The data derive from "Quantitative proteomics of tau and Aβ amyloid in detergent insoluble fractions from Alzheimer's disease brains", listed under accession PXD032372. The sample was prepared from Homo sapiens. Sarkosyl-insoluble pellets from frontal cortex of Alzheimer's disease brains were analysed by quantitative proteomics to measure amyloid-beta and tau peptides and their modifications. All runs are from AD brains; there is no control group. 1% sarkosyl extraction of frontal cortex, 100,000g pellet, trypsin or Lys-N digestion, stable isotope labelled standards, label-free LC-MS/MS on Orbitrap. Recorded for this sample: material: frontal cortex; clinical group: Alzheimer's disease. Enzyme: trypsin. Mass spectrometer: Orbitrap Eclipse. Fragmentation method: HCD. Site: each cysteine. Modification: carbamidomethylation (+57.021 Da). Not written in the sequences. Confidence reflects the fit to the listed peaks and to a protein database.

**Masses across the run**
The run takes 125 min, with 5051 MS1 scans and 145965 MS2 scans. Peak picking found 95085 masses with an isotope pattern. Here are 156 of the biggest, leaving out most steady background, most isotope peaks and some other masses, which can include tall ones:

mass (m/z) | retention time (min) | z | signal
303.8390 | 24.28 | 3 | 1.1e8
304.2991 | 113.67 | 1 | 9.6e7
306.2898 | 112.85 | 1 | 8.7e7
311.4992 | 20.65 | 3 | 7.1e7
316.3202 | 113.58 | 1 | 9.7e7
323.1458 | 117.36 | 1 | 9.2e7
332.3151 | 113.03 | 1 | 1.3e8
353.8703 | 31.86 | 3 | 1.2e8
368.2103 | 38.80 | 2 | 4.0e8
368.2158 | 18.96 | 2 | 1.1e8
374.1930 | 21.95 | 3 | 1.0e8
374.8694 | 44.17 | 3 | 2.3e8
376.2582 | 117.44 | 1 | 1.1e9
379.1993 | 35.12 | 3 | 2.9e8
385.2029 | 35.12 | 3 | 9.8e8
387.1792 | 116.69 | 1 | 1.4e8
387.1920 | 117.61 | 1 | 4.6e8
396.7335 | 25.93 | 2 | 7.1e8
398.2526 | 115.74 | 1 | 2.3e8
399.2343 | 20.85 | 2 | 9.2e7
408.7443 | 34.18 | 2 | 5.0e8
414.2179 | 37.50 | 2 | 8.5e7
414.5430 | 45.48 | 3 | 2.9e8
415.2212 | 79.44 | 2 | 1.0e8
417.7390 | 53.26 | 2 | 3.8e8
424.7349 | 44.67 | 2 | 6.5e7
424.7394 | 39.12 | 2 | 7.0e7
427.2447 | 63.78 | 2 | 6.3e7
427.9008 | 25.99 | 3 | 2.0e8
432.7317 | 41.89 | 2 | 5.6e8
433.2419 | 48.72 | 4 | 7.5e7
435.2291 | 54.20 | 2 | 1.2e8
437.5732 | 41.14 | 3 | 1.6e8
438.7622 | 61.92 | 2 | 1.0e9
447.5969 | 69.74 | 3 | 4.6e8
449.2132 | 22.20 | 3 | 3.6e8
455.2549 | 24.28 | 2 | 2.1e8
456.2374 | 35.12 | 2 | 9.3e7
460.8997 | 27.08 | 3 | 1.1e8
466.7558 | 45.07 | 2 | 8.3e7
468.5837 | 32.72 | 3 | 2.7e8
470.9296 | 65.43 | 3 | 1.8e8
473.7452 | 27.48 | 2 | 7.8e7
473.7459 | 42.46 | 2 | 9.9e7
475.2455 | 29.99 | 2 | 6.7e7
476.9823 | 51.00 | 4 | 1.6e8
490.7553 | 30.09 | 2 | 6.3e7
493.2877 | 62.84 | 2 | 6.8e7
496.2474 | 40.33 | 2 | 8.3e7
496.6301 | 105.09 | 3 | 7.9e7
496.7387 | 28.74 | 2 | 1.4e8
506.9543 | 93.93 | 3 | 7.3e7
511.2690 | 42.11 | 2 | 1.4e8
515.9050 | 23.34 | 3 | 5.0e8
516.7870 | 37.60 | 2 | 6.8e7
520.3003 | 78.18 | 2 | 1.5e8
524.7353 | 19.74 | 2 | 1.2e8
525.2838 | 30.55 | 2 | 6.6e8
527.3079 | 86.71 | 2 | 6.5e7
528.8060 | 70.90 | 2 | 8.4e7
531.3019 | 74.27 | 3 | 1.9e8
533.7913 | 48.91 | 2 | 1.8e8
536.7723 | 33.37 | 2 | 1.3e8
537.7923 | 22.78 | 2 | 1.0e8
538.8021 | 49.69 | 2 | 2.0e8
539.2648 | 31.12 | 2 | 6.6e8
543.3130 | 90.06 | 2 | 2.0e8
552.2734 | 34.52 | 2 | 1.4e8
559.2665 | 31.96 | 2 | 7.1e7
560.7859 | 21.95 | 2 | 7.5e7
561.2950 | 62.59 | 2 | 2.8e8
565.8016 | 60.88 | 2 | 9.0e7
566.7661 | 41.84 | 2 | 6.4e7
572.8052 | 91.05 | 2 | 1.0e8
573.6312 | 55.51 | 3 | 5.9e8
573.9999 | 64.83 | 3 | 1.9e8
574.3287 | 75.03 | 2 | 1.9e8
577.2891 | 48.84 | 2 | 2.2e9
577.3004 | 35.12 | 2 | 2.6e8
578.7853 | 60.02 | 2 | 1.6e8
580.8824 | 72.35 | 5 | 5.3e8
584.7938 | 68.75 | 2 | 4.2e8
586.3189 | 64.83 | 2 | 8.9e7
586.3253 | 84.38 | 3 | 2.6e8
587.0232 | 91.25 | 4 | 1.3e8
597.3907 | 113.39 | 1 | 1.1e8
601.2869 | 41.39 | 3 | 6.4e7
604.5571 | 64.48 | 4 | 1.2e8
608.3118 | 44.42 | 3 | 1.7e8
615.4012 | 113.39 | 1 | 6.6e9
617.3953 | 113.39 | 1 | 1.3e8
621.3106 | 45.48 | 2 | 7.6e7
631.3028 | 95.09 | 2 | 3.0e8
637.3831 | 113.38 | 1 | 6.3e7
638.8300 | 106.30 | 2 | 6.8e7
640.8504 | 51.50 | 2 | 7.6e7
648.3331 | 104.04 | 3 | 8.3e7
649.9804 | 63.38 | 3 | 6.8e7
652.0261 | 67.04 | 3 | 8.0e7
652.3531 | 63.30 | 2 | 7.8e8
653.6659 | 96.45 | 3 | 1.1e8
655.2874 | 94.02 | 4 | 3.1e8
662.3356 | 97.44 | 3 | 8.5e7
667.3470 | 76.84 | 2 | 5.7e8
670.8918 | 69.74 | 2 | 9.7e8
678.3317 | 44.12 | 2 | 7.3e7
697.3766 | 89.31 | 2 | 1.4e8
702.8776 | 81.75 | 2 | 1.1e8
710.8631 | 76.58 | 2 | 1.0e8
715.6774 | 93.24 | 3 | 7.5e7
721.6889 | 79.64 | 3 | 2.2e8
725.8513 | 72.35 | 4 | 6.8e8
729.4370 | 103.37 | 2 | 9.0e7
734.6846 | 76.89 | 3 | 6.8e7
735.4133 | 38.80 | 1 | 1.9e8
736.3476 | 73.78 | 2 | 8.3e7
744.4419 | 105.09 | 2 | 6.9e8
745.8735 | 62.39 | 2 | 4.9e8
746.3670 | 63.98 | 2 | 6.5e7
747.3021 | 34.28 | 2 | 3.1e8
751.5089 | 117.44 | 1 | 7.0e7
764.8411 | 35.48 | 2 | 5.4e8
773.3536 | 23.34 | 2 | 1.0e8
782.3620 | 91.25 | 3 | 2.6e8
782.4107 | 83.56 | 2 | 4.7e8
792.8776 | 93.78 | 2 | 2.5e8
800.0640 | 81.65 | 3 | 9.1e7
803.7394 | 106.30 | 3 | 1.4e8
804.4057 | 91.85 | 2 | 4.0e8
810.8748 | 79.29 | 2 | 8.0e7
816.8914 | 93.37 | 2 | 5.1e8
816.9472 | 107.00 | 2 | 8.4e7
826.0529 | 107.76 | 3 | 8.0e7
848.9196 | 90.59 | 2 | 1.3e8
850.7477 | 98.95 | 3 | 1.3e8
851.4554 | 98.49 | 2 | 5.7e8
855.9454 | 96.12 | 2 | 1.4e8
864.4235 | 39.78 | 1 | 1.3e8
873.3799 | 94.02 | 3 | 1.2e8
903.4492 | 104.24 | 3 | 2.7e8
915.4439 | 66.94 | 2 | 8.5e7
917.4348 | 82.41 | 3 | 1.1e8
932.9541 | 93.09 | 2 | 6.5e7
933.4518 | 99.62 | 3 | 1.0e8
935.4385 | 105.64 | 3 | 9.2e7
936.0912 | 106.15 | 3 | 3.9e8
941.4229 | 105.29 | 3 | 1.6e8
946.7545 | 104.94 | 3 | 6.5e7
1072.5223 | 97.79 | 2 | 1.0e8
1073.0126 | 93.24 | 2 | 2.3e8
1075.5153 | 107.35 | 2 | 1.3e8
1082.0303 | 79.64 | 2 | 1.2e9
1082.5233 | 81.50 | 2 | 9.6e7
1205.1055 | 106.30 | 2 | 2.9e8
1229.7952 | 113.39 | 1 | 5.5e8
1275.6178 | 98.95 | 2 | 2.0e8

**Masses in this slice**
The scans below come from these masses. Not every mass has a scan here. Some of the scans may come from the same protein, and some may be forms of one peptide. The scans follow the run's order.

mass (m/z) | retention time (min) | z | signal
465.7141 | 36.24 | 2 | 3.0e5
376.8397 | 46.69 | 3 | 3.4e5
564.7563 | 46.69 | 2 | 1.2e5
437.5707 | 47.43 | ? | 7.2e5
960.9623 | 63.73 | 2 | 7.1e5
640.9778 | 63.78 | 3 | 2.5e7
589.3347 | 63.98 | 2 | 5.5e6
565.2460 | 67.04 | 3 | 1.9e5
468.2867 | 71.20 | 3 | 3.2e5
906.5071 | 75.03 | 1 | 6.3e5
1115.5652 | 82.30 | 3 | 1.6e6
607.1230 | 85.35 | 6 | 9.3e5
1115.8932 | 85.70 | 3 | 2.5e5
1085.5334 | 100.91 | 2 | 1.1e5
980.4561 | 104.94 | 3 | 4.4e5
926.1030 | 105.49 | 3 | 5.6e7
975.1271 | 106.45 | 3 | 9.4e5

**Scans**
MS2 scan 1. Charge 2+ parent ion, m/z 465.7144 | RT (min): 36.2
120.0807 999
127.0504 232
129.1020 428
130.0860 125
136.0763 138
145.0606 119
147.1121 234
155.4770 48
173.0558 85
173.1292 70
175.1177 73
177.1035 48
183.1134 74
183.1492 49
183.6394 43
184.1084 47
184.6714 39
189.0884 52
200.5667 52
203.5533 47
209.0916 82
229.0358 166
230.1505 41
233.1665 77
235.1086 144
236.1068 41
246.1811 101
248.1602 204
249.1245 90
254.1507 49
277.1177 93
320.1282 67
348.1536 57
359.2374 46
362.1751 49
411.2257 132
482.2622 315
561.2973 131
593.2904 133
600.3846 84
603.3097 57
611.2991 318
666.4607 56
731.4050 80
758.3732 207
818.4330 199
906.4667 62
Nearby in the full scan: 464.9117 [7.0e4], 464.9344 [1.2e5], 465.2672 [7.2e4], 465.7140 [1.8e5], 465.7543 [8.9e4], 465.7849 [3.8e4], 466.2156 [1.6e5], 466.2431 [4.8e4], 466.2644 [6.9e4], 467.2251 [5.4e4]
Peaks accounted for:
F immonium	120.0807
y1-H2O	129.1020
y5	611.2991
y4	482.2622
y1	147.1121
y6	758.3732
y2	248.1602
internal AY	235.1086
Y immonium	136.0763
y5-H2O	593.2904
y3	411.2257
y1-NH3	130.0860
a2	145.0606
internal FE	277.1177
internal FE-CO	249.1245
b2	173.0558
b3	320.1282
internal FEA	348.1536
y2-H2O	230.1505
Match: GDFEAYTK
Estimated confidence: confident
From: Calcium/calmodulin-dependent protein kinase type II subunit gamma (CAMK2G, Q13555) (or a close relative)

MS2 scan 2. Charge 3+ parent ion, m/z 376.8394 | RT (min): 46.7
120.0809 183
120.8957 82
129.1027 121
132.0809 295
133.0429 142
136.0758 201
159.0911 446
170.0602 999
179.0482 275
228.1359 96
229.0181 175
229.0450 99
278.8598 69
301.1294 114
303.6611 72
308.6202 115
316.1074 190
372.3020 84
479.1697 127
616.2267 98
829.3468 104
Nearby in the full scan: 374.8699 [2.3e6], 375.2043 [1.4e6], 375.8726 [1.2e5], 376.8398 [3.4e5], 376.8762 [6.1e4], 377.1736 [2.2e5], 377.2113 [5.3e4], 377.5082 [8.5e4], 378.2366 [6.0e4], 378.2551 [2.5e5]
Peaks accounted for:
W immonium	159.0911
y1	179.0482
Y immonium	136.0758
y2	316.1074
C(cam) immonium	133.0429
y3	479.1697
y4^2	308.6202
y6	829.3468
y4	616.2267
Match: WLNVHYHC
Estimated confidence: confident
From: Calcium/calmodulin-dependent protein kinase type II subunit gamma (CAMK2G, Q13555)

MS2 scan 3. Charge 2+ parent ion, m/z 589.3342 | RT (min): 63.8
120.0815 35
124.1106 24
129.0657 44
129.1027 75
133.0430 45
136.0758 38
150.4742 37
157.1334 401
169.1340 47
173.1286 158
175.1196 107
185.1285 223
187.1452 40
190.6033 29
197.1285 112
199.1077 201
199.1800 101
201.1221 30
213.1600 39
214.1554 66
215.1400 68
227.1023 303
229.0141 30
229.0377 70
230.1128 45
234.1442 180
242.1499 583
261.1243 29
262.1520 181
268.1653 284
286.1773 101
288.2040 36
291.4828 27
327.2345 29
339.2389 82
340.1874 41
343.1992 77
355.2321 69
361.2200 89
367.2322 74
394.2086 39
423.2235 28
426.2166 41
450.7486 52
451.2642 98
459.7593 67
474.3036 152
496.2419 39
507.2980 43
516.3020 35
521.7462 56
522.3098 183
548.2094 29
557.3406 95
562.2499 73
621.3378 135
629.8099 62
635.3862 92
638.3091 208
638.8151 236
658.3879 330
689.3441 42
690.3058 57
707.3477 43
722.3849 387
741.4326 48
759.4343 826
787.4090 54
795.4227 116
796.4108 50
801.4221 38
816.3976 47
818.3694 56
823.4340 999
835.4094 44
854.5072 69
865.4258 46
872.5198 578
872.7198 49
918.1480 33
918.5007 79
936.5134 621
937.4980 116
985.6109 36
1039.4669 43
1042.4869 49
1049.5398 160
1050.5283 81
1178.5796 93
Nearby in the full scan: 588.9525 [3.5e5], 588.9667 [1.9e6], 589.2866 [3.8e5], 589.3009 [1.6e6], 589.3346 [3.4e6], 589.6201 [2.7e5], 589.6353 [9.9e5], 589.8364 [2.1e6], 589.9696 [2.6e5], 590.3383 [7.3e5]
Peaks accounted for:
y7	823.4340
y7-CH4SO	759.4343
y8	936.5134
b3	242.1499
y8-CH4SO	872.5198
y6	722.3849
y6-CH4SO	658.3879
y2	262.1520
y4	474.3036
y5	621.3378
y1	175.1196
y5-CH4SO	557.3406
y3	361.2200
y8-H2O	918.5007
b4	355.2321
y8-H2O^2	459.7593
a3	214.1554
b2	129.0657
y9-H2O^2	516.3020
Match: GAILTTM[+15.9949]LVSR
Estimated confidence: confident
From: Calcium/calmodulin-dependent protein kinase type II subunit gamma (CAMK2G, Q13555)

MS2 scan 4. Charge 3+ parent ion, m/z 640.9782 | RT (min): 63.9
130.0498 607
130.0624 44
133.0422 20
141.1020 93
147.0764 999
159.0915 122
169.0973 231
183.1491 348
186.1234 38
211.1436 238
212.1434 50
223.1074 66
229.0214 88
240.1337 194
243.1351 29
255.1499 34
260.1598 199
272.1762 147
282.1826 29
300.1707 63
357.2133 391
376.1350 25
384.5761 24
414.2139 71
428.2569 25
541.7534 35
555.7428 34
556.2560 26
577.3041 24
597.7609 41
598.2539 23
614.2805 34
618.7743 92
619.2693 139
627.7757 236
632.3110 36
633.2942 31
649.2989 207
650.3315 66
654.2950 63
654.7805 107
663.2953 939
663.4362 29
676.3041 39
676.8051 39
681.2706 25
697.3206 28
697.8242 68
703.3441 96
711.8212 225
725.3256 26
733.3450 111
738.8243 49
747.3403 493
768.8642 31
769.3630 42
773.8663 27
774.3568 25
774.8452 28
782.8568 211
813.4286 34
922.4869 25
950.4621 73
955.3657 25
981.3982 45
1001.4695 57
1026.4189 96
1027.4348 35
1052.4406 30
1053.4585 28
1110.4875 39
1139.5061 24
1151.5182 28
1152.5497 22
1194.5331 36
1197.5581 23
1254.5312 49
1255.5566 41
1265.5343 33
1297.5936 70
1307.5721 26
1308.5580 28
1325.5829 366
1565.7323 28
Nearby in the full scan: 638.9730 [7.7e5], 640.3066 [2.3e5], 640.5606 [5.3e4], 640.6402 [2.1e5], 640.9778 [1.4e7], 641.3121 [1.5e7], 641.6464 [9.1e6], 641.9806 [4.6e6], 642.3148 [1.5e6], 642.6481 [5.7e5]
Peaks accounted for:
y1	147.0764
b11^2	663.2953
y1-NH3	130.0498
b13^2	747.3403
y3	357.2133
b11	1325.5829
internal PL-CO	183.1491
internal PL	211.1436
b10^2	627.7757
internal AP	169.0973
b12^2	711.8212
b14^2	782.8568
y2	260.1598
internal APA	240.1337
a2	272.1762
b10-NH3^2	619.2693
W immonium	159.0915
b11-NH3^2	654.7805
internal AP-CO	141.1020
b10-H2O^2	618.7743
b7	950.4621
b3	414.2139
a11	1297.5936
b11-H2O^2	654.2950
b2	300.1707
b13-NH3^2	738.8243
b8	1110.4875
y2-NH3	243.1351
internal APL	282.1826
b11-NH3	1308.5580
b11-H2O	1307.5721
C(cam) immonium	133.0422
Match: WLNVHYHCSGAPAAPLQ
Estimated confidence: confident
From: Calcium/calmodulin-dependent protein kinase type II subunit gamma (CAMK2G, Q13555)

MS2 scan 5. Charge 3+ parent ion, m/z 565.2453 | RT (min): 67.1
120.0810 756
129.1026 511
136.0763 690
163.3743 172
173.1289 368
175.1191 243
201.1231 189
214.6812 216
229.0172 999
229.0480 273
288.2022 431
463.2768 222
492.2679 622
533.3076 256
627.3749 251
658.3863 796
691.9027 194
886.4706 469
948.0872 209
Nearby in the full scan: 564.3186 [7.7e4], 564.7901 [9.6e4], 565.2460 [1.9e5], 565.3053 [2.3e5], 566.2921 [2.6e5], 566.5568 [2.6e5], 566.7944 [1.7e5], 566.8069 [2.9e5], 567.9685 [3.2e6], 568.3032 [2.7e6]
Peaks accounted for: no assignments
Match: unidentified

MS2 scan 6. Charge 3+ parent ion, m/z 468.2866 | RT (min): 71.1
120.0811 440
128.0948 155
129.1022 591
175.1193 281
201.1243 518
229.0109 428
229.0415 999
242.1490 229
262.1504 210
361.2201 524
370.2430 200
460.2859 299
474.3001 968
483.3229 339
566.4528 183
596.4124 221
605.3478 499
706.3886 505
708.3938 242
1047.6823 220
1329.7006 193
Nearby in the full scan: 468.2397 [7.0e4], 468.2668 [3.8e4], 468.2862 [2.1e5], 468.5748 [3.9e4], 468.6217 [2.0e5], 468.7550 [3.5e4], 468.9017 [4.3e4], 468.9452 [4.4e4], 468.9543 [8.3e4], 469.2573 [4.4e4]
Compared with scan 3, the neutral mass is about 225.18 Da heavier. The peaks in common include that scan's y1, y2, y3 and y4.
Peaks accounted for:
y4	474.3001
y3	361.2201
y6	706.3886
y5	605.3478
b5	483.3229
y1	175.1193
internal GAI	242.1490
b6	596.4124
y2	262.1504
b4	370.2430
Match: LKGAILTTMLVSR
Estimated confidence: confident
From: Calcium/calmodulin-dependent protein kinase type II subunit gamma (CAMK2G, Q13555)

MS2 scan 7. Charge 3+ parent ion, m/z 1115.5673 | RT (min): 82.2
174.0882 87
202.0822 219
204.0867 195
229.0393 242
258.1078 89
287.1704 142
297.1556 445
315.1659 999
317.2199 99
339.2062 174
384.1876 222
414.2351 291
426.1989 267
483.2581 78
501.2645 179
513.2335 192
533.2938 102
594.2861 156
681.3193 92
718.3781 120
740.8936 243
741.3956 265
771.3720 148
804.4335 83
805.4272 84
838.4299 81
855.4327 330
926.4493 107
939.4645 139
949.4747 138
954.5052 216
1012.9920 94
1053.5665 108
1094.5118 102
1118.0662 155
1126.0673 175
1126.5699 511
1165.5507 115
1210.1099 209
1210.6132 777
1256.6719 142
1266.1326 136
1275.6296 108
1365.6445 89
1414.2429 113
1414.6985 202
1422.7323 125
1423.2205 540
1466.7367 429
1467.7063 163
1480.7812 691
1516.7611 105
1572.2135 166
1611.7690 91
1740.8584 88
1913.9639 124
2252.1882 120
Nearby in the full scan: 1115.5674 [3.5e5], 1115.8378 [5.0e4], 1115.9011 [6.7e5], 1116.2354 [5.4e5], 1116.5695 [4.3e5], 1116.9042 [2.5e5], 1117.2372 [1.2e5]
Peaks accounted for:
b3	315.1659
y14	1480.7812
b3-H2O	297.1556
y8	855.4327
b4	414.2351
internal PAQE	426.1989
y14^2 iso1	741.3956
y14^2	740.8936
internal SPAQ	384.1876
b2	202.0822
y9	954.5052
y23^2	1210.1099
b5	501.2645
y21^2	1126.0673
internal PAQEPA	594.2861
a3	287.1704
y24-NH3^2	1266.1326
y27^2	1422.7323
y7	718.3781
y10	1053.5665
b9	926.4493
b15-NH3	1516.7611
y5	533.2938
y3	317.2199
internal QE	258.1078
y16	1740.8584
a2	174.0882
y15^2	805.4272
b5-H2O	483.2581
Match: NSLVSPAQEPAPLQTAMEPQTTVVHNATDGIK
Estimated confidence: fairly confident
From: Calcium/calmodulin-dependent protein kinase type II subunit gamma (CAMK2G, Q13555)

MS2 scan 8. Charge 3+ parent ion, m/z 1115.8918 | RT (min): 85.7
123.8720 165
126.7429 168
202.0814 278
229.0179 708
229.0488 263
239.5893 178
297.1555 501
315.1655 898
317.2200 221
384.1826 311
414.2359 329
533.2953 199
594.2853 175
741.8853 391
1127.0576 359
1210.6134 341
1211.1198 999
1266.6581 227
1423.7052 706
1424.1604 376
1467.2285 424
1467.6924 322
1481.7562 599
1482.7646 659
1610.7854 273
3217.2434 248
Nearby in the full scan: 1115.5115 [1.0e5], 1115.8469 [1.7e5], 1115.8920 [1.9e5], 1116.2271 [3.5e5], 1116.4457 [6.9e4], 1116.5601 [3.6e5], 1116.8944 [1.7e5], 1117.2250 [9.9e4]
Relative to scan 7, this peptide measures about 0.97 Da heavier. Recurring here: that scan's b2, b3, b4, y3 and y5. Moved by the same mass, divided by the ion's charge: that scan's y14 to 1481.7562, y23^2 to 1210.6134.
Peaks accounted for:
b3	315.1655
y14 iso1	1482.7646
y14	1481.7562
b3-H2O	297.1555
y23^2	1210.6134
b4	414.2359
b2	202.0814
y15	1610.7854
y3	317.2200
y5	533.2953
internal PAQEPA	594.2853
Match: NSLVSPAQEPAPLQTAMEPQTTVVHN[+0.9840]ATDGIK
Estimated confidence: leaning
Competing matches: NSLVSPAQEPAPLQTAMEPQ[+0.9840]TTVVHNATDGIK, doubtful
Too few site-determining ions to place the modification firmly.
From: Calcium/calmodulin-dependent protein kinase type II subunit gamma (CAMK2G, Q13555)

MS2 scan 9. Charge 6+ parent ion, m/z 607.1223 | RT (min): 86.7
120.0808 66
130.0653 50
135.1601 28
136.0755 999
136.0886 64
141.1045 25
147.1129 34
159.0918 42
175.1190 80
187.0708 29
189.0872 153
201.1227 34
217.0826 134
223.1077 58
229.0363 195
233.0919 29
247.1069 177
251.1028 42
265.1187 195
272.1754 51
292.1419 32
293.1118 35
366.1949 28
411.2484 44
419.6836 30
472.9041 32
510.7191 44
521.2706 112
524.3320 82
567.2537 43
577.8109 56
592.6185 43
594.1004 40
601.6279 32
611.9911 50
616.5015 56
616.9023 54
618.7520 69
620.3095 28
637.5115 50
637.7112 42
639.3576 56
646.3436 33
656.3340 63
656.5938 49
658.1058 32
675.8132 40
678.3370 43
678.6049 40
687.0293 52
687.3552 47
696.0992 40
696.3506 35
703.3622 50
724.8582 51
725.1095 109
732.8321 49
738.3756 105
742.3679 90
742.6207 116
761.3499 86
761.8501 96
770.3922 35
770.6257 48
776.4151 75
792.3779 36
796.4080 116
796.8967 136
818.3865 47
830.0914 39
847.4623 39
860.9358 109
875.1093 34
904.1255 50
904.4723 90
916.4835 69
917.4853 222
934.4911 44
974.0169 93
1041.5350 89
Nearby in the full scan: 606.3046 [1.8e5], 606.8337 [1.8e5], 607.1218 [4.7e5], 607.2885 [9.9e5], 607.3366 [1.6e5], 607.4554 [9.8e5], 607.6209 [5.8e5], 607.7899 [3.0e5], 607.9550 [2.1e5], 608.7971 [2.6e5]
Peaks accounted for:
Y immonium	136.0755
y15^2	917.4853
a2	265.1187
internal SE-CO	189.0872
internal SE	217.0826
y13^2	796.4080
y8^2	521.2706
y14^2	860.9358
y16^2	974.0169
y7	904.4723
y8	1041.5350
y4	524.3320
y1	175.1190
y6	776.4151
internal YS-CO	223.1077
y5	639.3576
y9^2	577.8109
y11^2	703.3622
y15^3	611.9911
y3	411.2484
internal YS	251.1028
b2	293.1118
y10^2	646.3436
internal YS-H2O	233.0919
internal AD	187.0708
Match: EYYSEADASHCIHQILESVNHIHQHDIVHR
Estimated confidence: confident
From: Calcium/calmodulin-dependent protein kinase type II subunit gamma (CAMK2G, Q13555)

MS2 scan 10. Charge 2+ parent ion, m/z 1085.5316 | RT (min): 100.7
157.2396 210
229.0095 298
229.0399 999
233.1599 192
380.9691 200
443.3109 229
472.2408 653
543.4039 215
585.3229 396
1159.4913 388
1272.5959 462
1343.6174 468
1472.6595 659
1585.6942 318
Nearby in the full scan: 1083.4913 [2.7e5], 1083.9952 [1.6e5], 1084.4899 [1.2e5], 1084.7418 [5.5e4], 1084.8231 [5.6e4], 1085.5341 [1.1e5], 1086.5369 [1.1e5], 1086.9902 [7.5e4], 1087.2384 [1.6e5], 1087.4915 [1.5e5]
Peaks accounted for:
y13	1472.6595
b4	472.2408
y12	1343.6174
b5	585.3229
y10	1159.4913
Match: ITEQLIEAINN[+0.9840]GDFEAYTK
Estimated confidence: leaning
Competing matches: ITEQLIEAIN[+0.9840]NGDFEAYTK, doubtful
Too few site-determining ions to place the modification firmly.
From: Calcium/calmodulin-dependent protein kinase type II subunit gamma (CAMK2G, Q13555)

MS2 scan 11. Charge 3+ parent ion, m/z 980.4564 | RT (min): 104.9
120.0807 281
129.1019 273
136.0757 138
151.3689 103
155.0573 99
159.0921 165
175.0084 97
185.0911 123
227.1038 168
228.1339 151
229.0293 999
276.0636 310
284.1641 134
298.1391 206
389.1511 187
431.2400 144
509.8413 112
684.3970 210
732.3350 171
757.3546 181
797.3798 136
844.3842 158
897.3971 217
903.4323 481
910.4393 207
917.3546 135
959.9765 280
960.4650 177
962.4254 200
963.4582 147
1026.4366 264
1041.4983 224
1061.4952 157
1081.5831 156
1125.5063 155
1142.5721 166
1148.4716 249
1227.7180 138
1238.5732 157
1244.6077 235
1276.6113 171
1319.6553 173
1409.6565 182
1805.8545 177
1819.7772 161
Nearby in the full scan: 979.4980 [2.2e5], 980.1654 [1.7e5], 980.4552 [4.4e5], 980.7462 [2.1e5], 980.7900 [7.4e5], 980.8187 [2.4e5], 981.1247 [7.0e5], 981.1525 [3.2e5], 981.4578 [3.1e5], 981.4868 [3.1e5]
Peaks accounted for:
F immonium	120.0807
y8	1026.4366
y7	897.3971
y16^2	910.4393
internal PEA	298.1391
b3	389.1511
y12	1409.6565
b7	757.3546
b8	844.3842
y10	1238.5732
y9	1125.5063
y3	431.2400
y14^2	797.3798
Match: ICDPGLTSFEPEALGNLVEGM[+15.9949]DFHKF
Estimated confidence: fairly confident
From: Calcium/calmodulin-dependent protein kinase type II subunit gamma (CAMK2G, Q13555)

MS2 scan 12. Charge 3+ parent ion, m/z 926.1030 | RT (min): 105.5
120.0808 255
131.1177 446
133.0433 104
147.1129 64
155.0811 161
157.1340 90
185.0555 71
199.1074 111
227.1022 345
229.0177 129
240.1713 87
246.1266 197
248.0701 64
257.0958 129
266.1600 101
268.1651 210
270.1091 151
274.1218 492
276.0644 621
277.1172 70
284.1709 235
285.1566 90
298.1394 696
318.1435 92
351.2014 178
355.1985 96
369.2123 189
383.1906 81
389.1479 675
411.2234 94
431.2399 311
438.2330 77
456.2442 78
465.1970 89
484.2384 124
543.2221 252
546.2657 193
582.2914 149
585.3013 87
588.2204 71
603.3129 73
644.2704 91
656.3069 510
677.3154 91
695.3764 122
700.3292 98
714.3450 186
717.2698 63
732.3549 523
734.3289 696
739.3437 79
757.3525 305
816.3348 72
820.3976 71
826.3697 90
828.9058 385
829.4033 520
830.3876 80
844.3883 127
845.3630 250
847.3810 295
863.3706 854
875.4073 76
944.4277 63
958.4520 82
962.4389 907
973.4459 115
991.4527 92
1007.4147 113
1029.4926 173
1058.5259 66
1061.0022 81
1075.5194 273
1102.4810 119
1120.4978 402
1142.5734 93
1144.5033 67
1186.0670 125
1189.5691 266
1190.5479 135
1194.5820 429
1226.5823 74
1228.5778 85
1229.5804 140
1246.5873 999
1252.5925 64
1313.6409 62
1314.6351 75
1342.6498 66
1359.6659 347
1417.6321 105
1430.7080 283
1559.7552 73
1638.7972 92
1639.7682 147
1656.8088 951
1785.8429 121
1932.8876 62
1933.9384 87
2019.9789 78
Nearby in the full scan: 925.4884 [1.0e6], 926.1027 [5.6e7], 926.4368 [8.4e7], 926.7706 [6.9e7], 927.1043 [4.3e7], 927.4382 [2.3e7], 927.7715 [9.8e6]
Relative to scan 11, this peptide measures about 163.06 Da lighter. The peaks in common include that scan's b3, b7 and b8. Moved by the same mass: scan 11's y7 to 734.3289 (y6 here), y8 to 863.3706 (y7 here), y9 to 962.4389 (y8 here), y10 to 1075.5194 (y9 here), y12 to 1246.5873 (y11 here).
Peaks accounted for:
y11	1246.5873
y15	1656.8088
y8	962.4389
y7	863.3706
internal PEA	298.1394
y6	734.3289
b3	389.1479
internal CD	276.0644
y15^2 iso1	829.4033
b6	656.3069
b2	274.1218
y22^2	1194.5820
b10	1120.4978
y15^2	828.9058
y12	1359.6659
internal EP	227.1022
y3	431.2399
b7	757.3525
y13	1430.7080
y9	1075.5194
y10	1189.5691
F immonium	120.0808
b5	543.2221
y7-H2O	845.3630
y2	284.1709
internal PGL	268.1651
a2	246.1266
y4	546.2657
internal PGLT	369.2123
internal PG	155.0811
internal DPG	270.1091
internal PEALGN	582.2914
y15-NH3	1639.7682
b8	844.3883
y22-NH3^2	1186.0670
y16	1785.8429
b10-H2O	1102.4810
b9-H2O	973.4459
internal EP-CO	199.1074
b13	1417.6321
C(cam) immonium	133.0433
y2-H2O	266.1600
internal PEAL	411.2234
b9	991.4527
y15-H2O	1638.7972
y5	677.3154
b8-H2O	826.3697
internal LGN	285.1566
internal TSFE	465.1970
y11-H2O	1228.5778
y17-NH3^2	958.4520
internal DPGL	383.1906
y19^2	1061.0022
b7-H2O	739.3437
internal NLVE	456.2442
y14	1559.7552
internal PGLTSF	603.3129
y15-NH3^2	820.3976
internal FE	277.1172
y12-NH3	1342.6498
y1	147.1129
internal CD-CO	248.0701
y8-H2O	944.4277
Match: ICDPGLTSFEPEALGNLVEGMDFHK
Estimated confidence: confident
From: Calcium/calmodulin-dependent protein kinase type II subunit gamma (CAMK2G, Q13555)

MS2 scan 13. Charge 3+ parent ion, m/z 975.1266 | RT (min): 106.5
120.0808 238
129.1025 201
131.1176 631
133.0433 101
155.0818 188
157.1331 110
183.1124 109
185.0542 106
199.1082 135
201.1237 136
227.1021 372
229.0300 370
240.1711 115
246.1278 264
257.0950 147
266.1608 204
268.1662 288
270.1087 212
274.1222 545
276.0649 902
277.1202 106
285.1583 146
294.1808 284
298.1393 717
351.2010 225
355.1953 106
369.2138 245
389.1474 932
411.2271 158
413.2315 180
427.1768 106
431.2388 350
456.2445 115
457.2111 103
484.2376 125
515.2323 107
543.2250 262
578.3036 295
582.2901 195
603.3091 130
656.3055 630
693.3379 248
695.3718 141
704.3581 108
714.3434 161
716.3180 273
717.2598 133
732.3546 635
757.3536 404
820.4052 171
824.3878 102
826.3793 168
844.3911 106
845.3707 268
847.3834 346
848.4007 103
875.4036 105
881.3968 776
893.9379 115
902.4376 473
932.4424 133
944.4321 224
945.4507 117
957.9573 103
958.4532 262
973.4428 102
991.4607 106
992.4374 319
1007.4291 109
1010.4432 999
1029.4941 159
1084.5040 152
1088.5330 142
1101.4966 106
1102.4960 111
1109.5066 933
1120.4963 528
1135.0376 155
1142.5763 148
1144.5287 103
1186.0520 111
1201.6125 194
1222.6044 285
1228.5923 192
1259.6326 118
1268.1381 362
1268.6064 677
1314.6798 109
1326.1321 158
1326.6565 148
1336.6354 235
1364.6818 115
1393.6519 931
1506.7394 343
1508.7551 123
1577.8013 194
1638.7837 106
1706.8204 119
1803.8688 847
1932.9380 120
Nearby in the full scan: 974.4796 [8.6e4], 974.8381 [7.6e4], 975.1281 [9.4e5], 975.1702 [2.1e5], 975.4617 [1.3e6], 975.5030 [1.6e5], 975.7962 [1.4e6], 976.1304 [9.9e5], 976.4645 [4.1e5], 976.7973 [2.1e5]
Relative to scan 11, the neutral mass is about 15.99 Da lighter. Shared peaks include that scan's b3, b7, b8 and y3. Moved by the same mass: scan 11's y7 to 881.3968, y8 to 1010.4432, y9 to 1109.5066, y10 to 1222.6044, y12 to 1393.6519.
Peaks accounted for:
y8	1010.4432
y9	1109.5066
b3	389.1474
y12	1393.6519
internal CD	276.0649
y16	1803.8688
y7	881.3968
internal PEA	298.1393
b6	656.3055
b2	274.1222
b10	1120.4963
y16^2	902.4376
b7	757.3536
internal EP	227.1021
y23^2	1268.1381
y3	431.2388
y13	1506.7394
y8-H2O	992.4374
y4	578.3036
internal PGL	268.1662
y10	1222.6044
y2	294.1808
a2	246.1278
y17-NH3^2	958.4532
b5	543.2250
y5	693.3379
internal PGLT	369.2138
F immonium	120.0808
y11	1336.6354
internal DPG	270.1087
internal HK	266.1608
internal PEALGN	582.2901
y14	1577.8013
internal PG	155.0818
y3-H2O	413.2315
b8-H2O	826.3793
internal PEAL	411.2271
internal EP-CO	199.1082
internal PGLTSF	603.3091
y17	1932.9380
y15	1706.8204
internal NLVE	456.2445
y16-NH3^2	893.9379
b10-H2O	1102.4960
b8	844.3911
internal FE	277.1202
b9	991.4607
y17-H2O^2	957.9573
y6	824.3878
b9-H2O	973.4428
C(cam) immonium	133.0433
Match: ICDPGLTSFEPEALGNLVEGMDFHKF
Estimated confidence: confident
From: Calcium/calmodulin-dependent protein kinase type II subunit gamma (CAMK2G, Q13555)

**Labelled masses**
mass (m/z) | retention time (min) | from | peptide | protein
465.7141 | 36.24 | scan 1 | GDFEAYTK | CAMK2G (or a close relative)
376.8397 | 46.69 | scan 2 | WLNVHYHC | CAMK2G
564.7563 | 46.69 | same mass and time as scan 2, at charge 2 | WLNVHYHC | CAMK2G
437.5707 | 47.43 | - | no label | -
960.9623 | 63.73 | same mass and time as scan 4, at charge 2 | WLNVHYHCSGAPAAPLQ | CAMK2G
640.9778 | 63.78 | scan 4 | WLNVHYHCSGAPAAPLQ | CAMK2G
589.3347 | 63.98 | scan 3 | GAILTTM[+15.9949]LVSR | CAMK2G
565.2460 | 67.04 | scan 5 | no label | -
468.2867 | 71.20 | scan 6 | LKGAILTTMLVSR | CAMK2G
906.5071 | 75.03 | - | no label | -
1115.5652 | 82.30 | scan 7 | NSLVSPAQEPAPLQTAMEPQTTVVHNATDGIK | CAMK2G
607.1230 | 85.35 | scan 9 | EYYSEADASHCIHQILESVNHIHQHDIVHR | CAMK2G
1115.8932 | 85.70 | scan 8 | NSLVSPAQEPAPLQTAMEPQTTVVHN[+0.9840]ATDGIK (site uncertain) | CAMK2G
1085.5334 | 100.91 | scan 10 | ITEQLIEAINN[+0.9840]GDFEAYTK (site uncertain) | CAMK2G
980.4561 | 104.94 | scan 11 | ICDPGLTSFEPEALGNLVEGM[+15.9949]DFHKF | CAMK2G
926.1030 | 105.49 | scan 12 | ICDPGLTSFEPEALGNLVEGMDFHK | CAMK2G
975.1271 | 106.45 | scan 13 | ICDPGLTSFEPEALGNLVEGMDFHKF | CAMK2G

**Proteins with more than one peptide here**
- Scans 1, 2, 3, 4, 6, 7, 8, 9, 10, 11, 12 and 13: 10 peptides of Calcium/calmodulin-dependent protein kinase type II subunit gamma (CAMK2G, Q13555). These scans cover residues 106-135, 300-312, 348-379, 433-477 and 542-558 of its 558 residues. 1 of the peptides could also come from a close relative.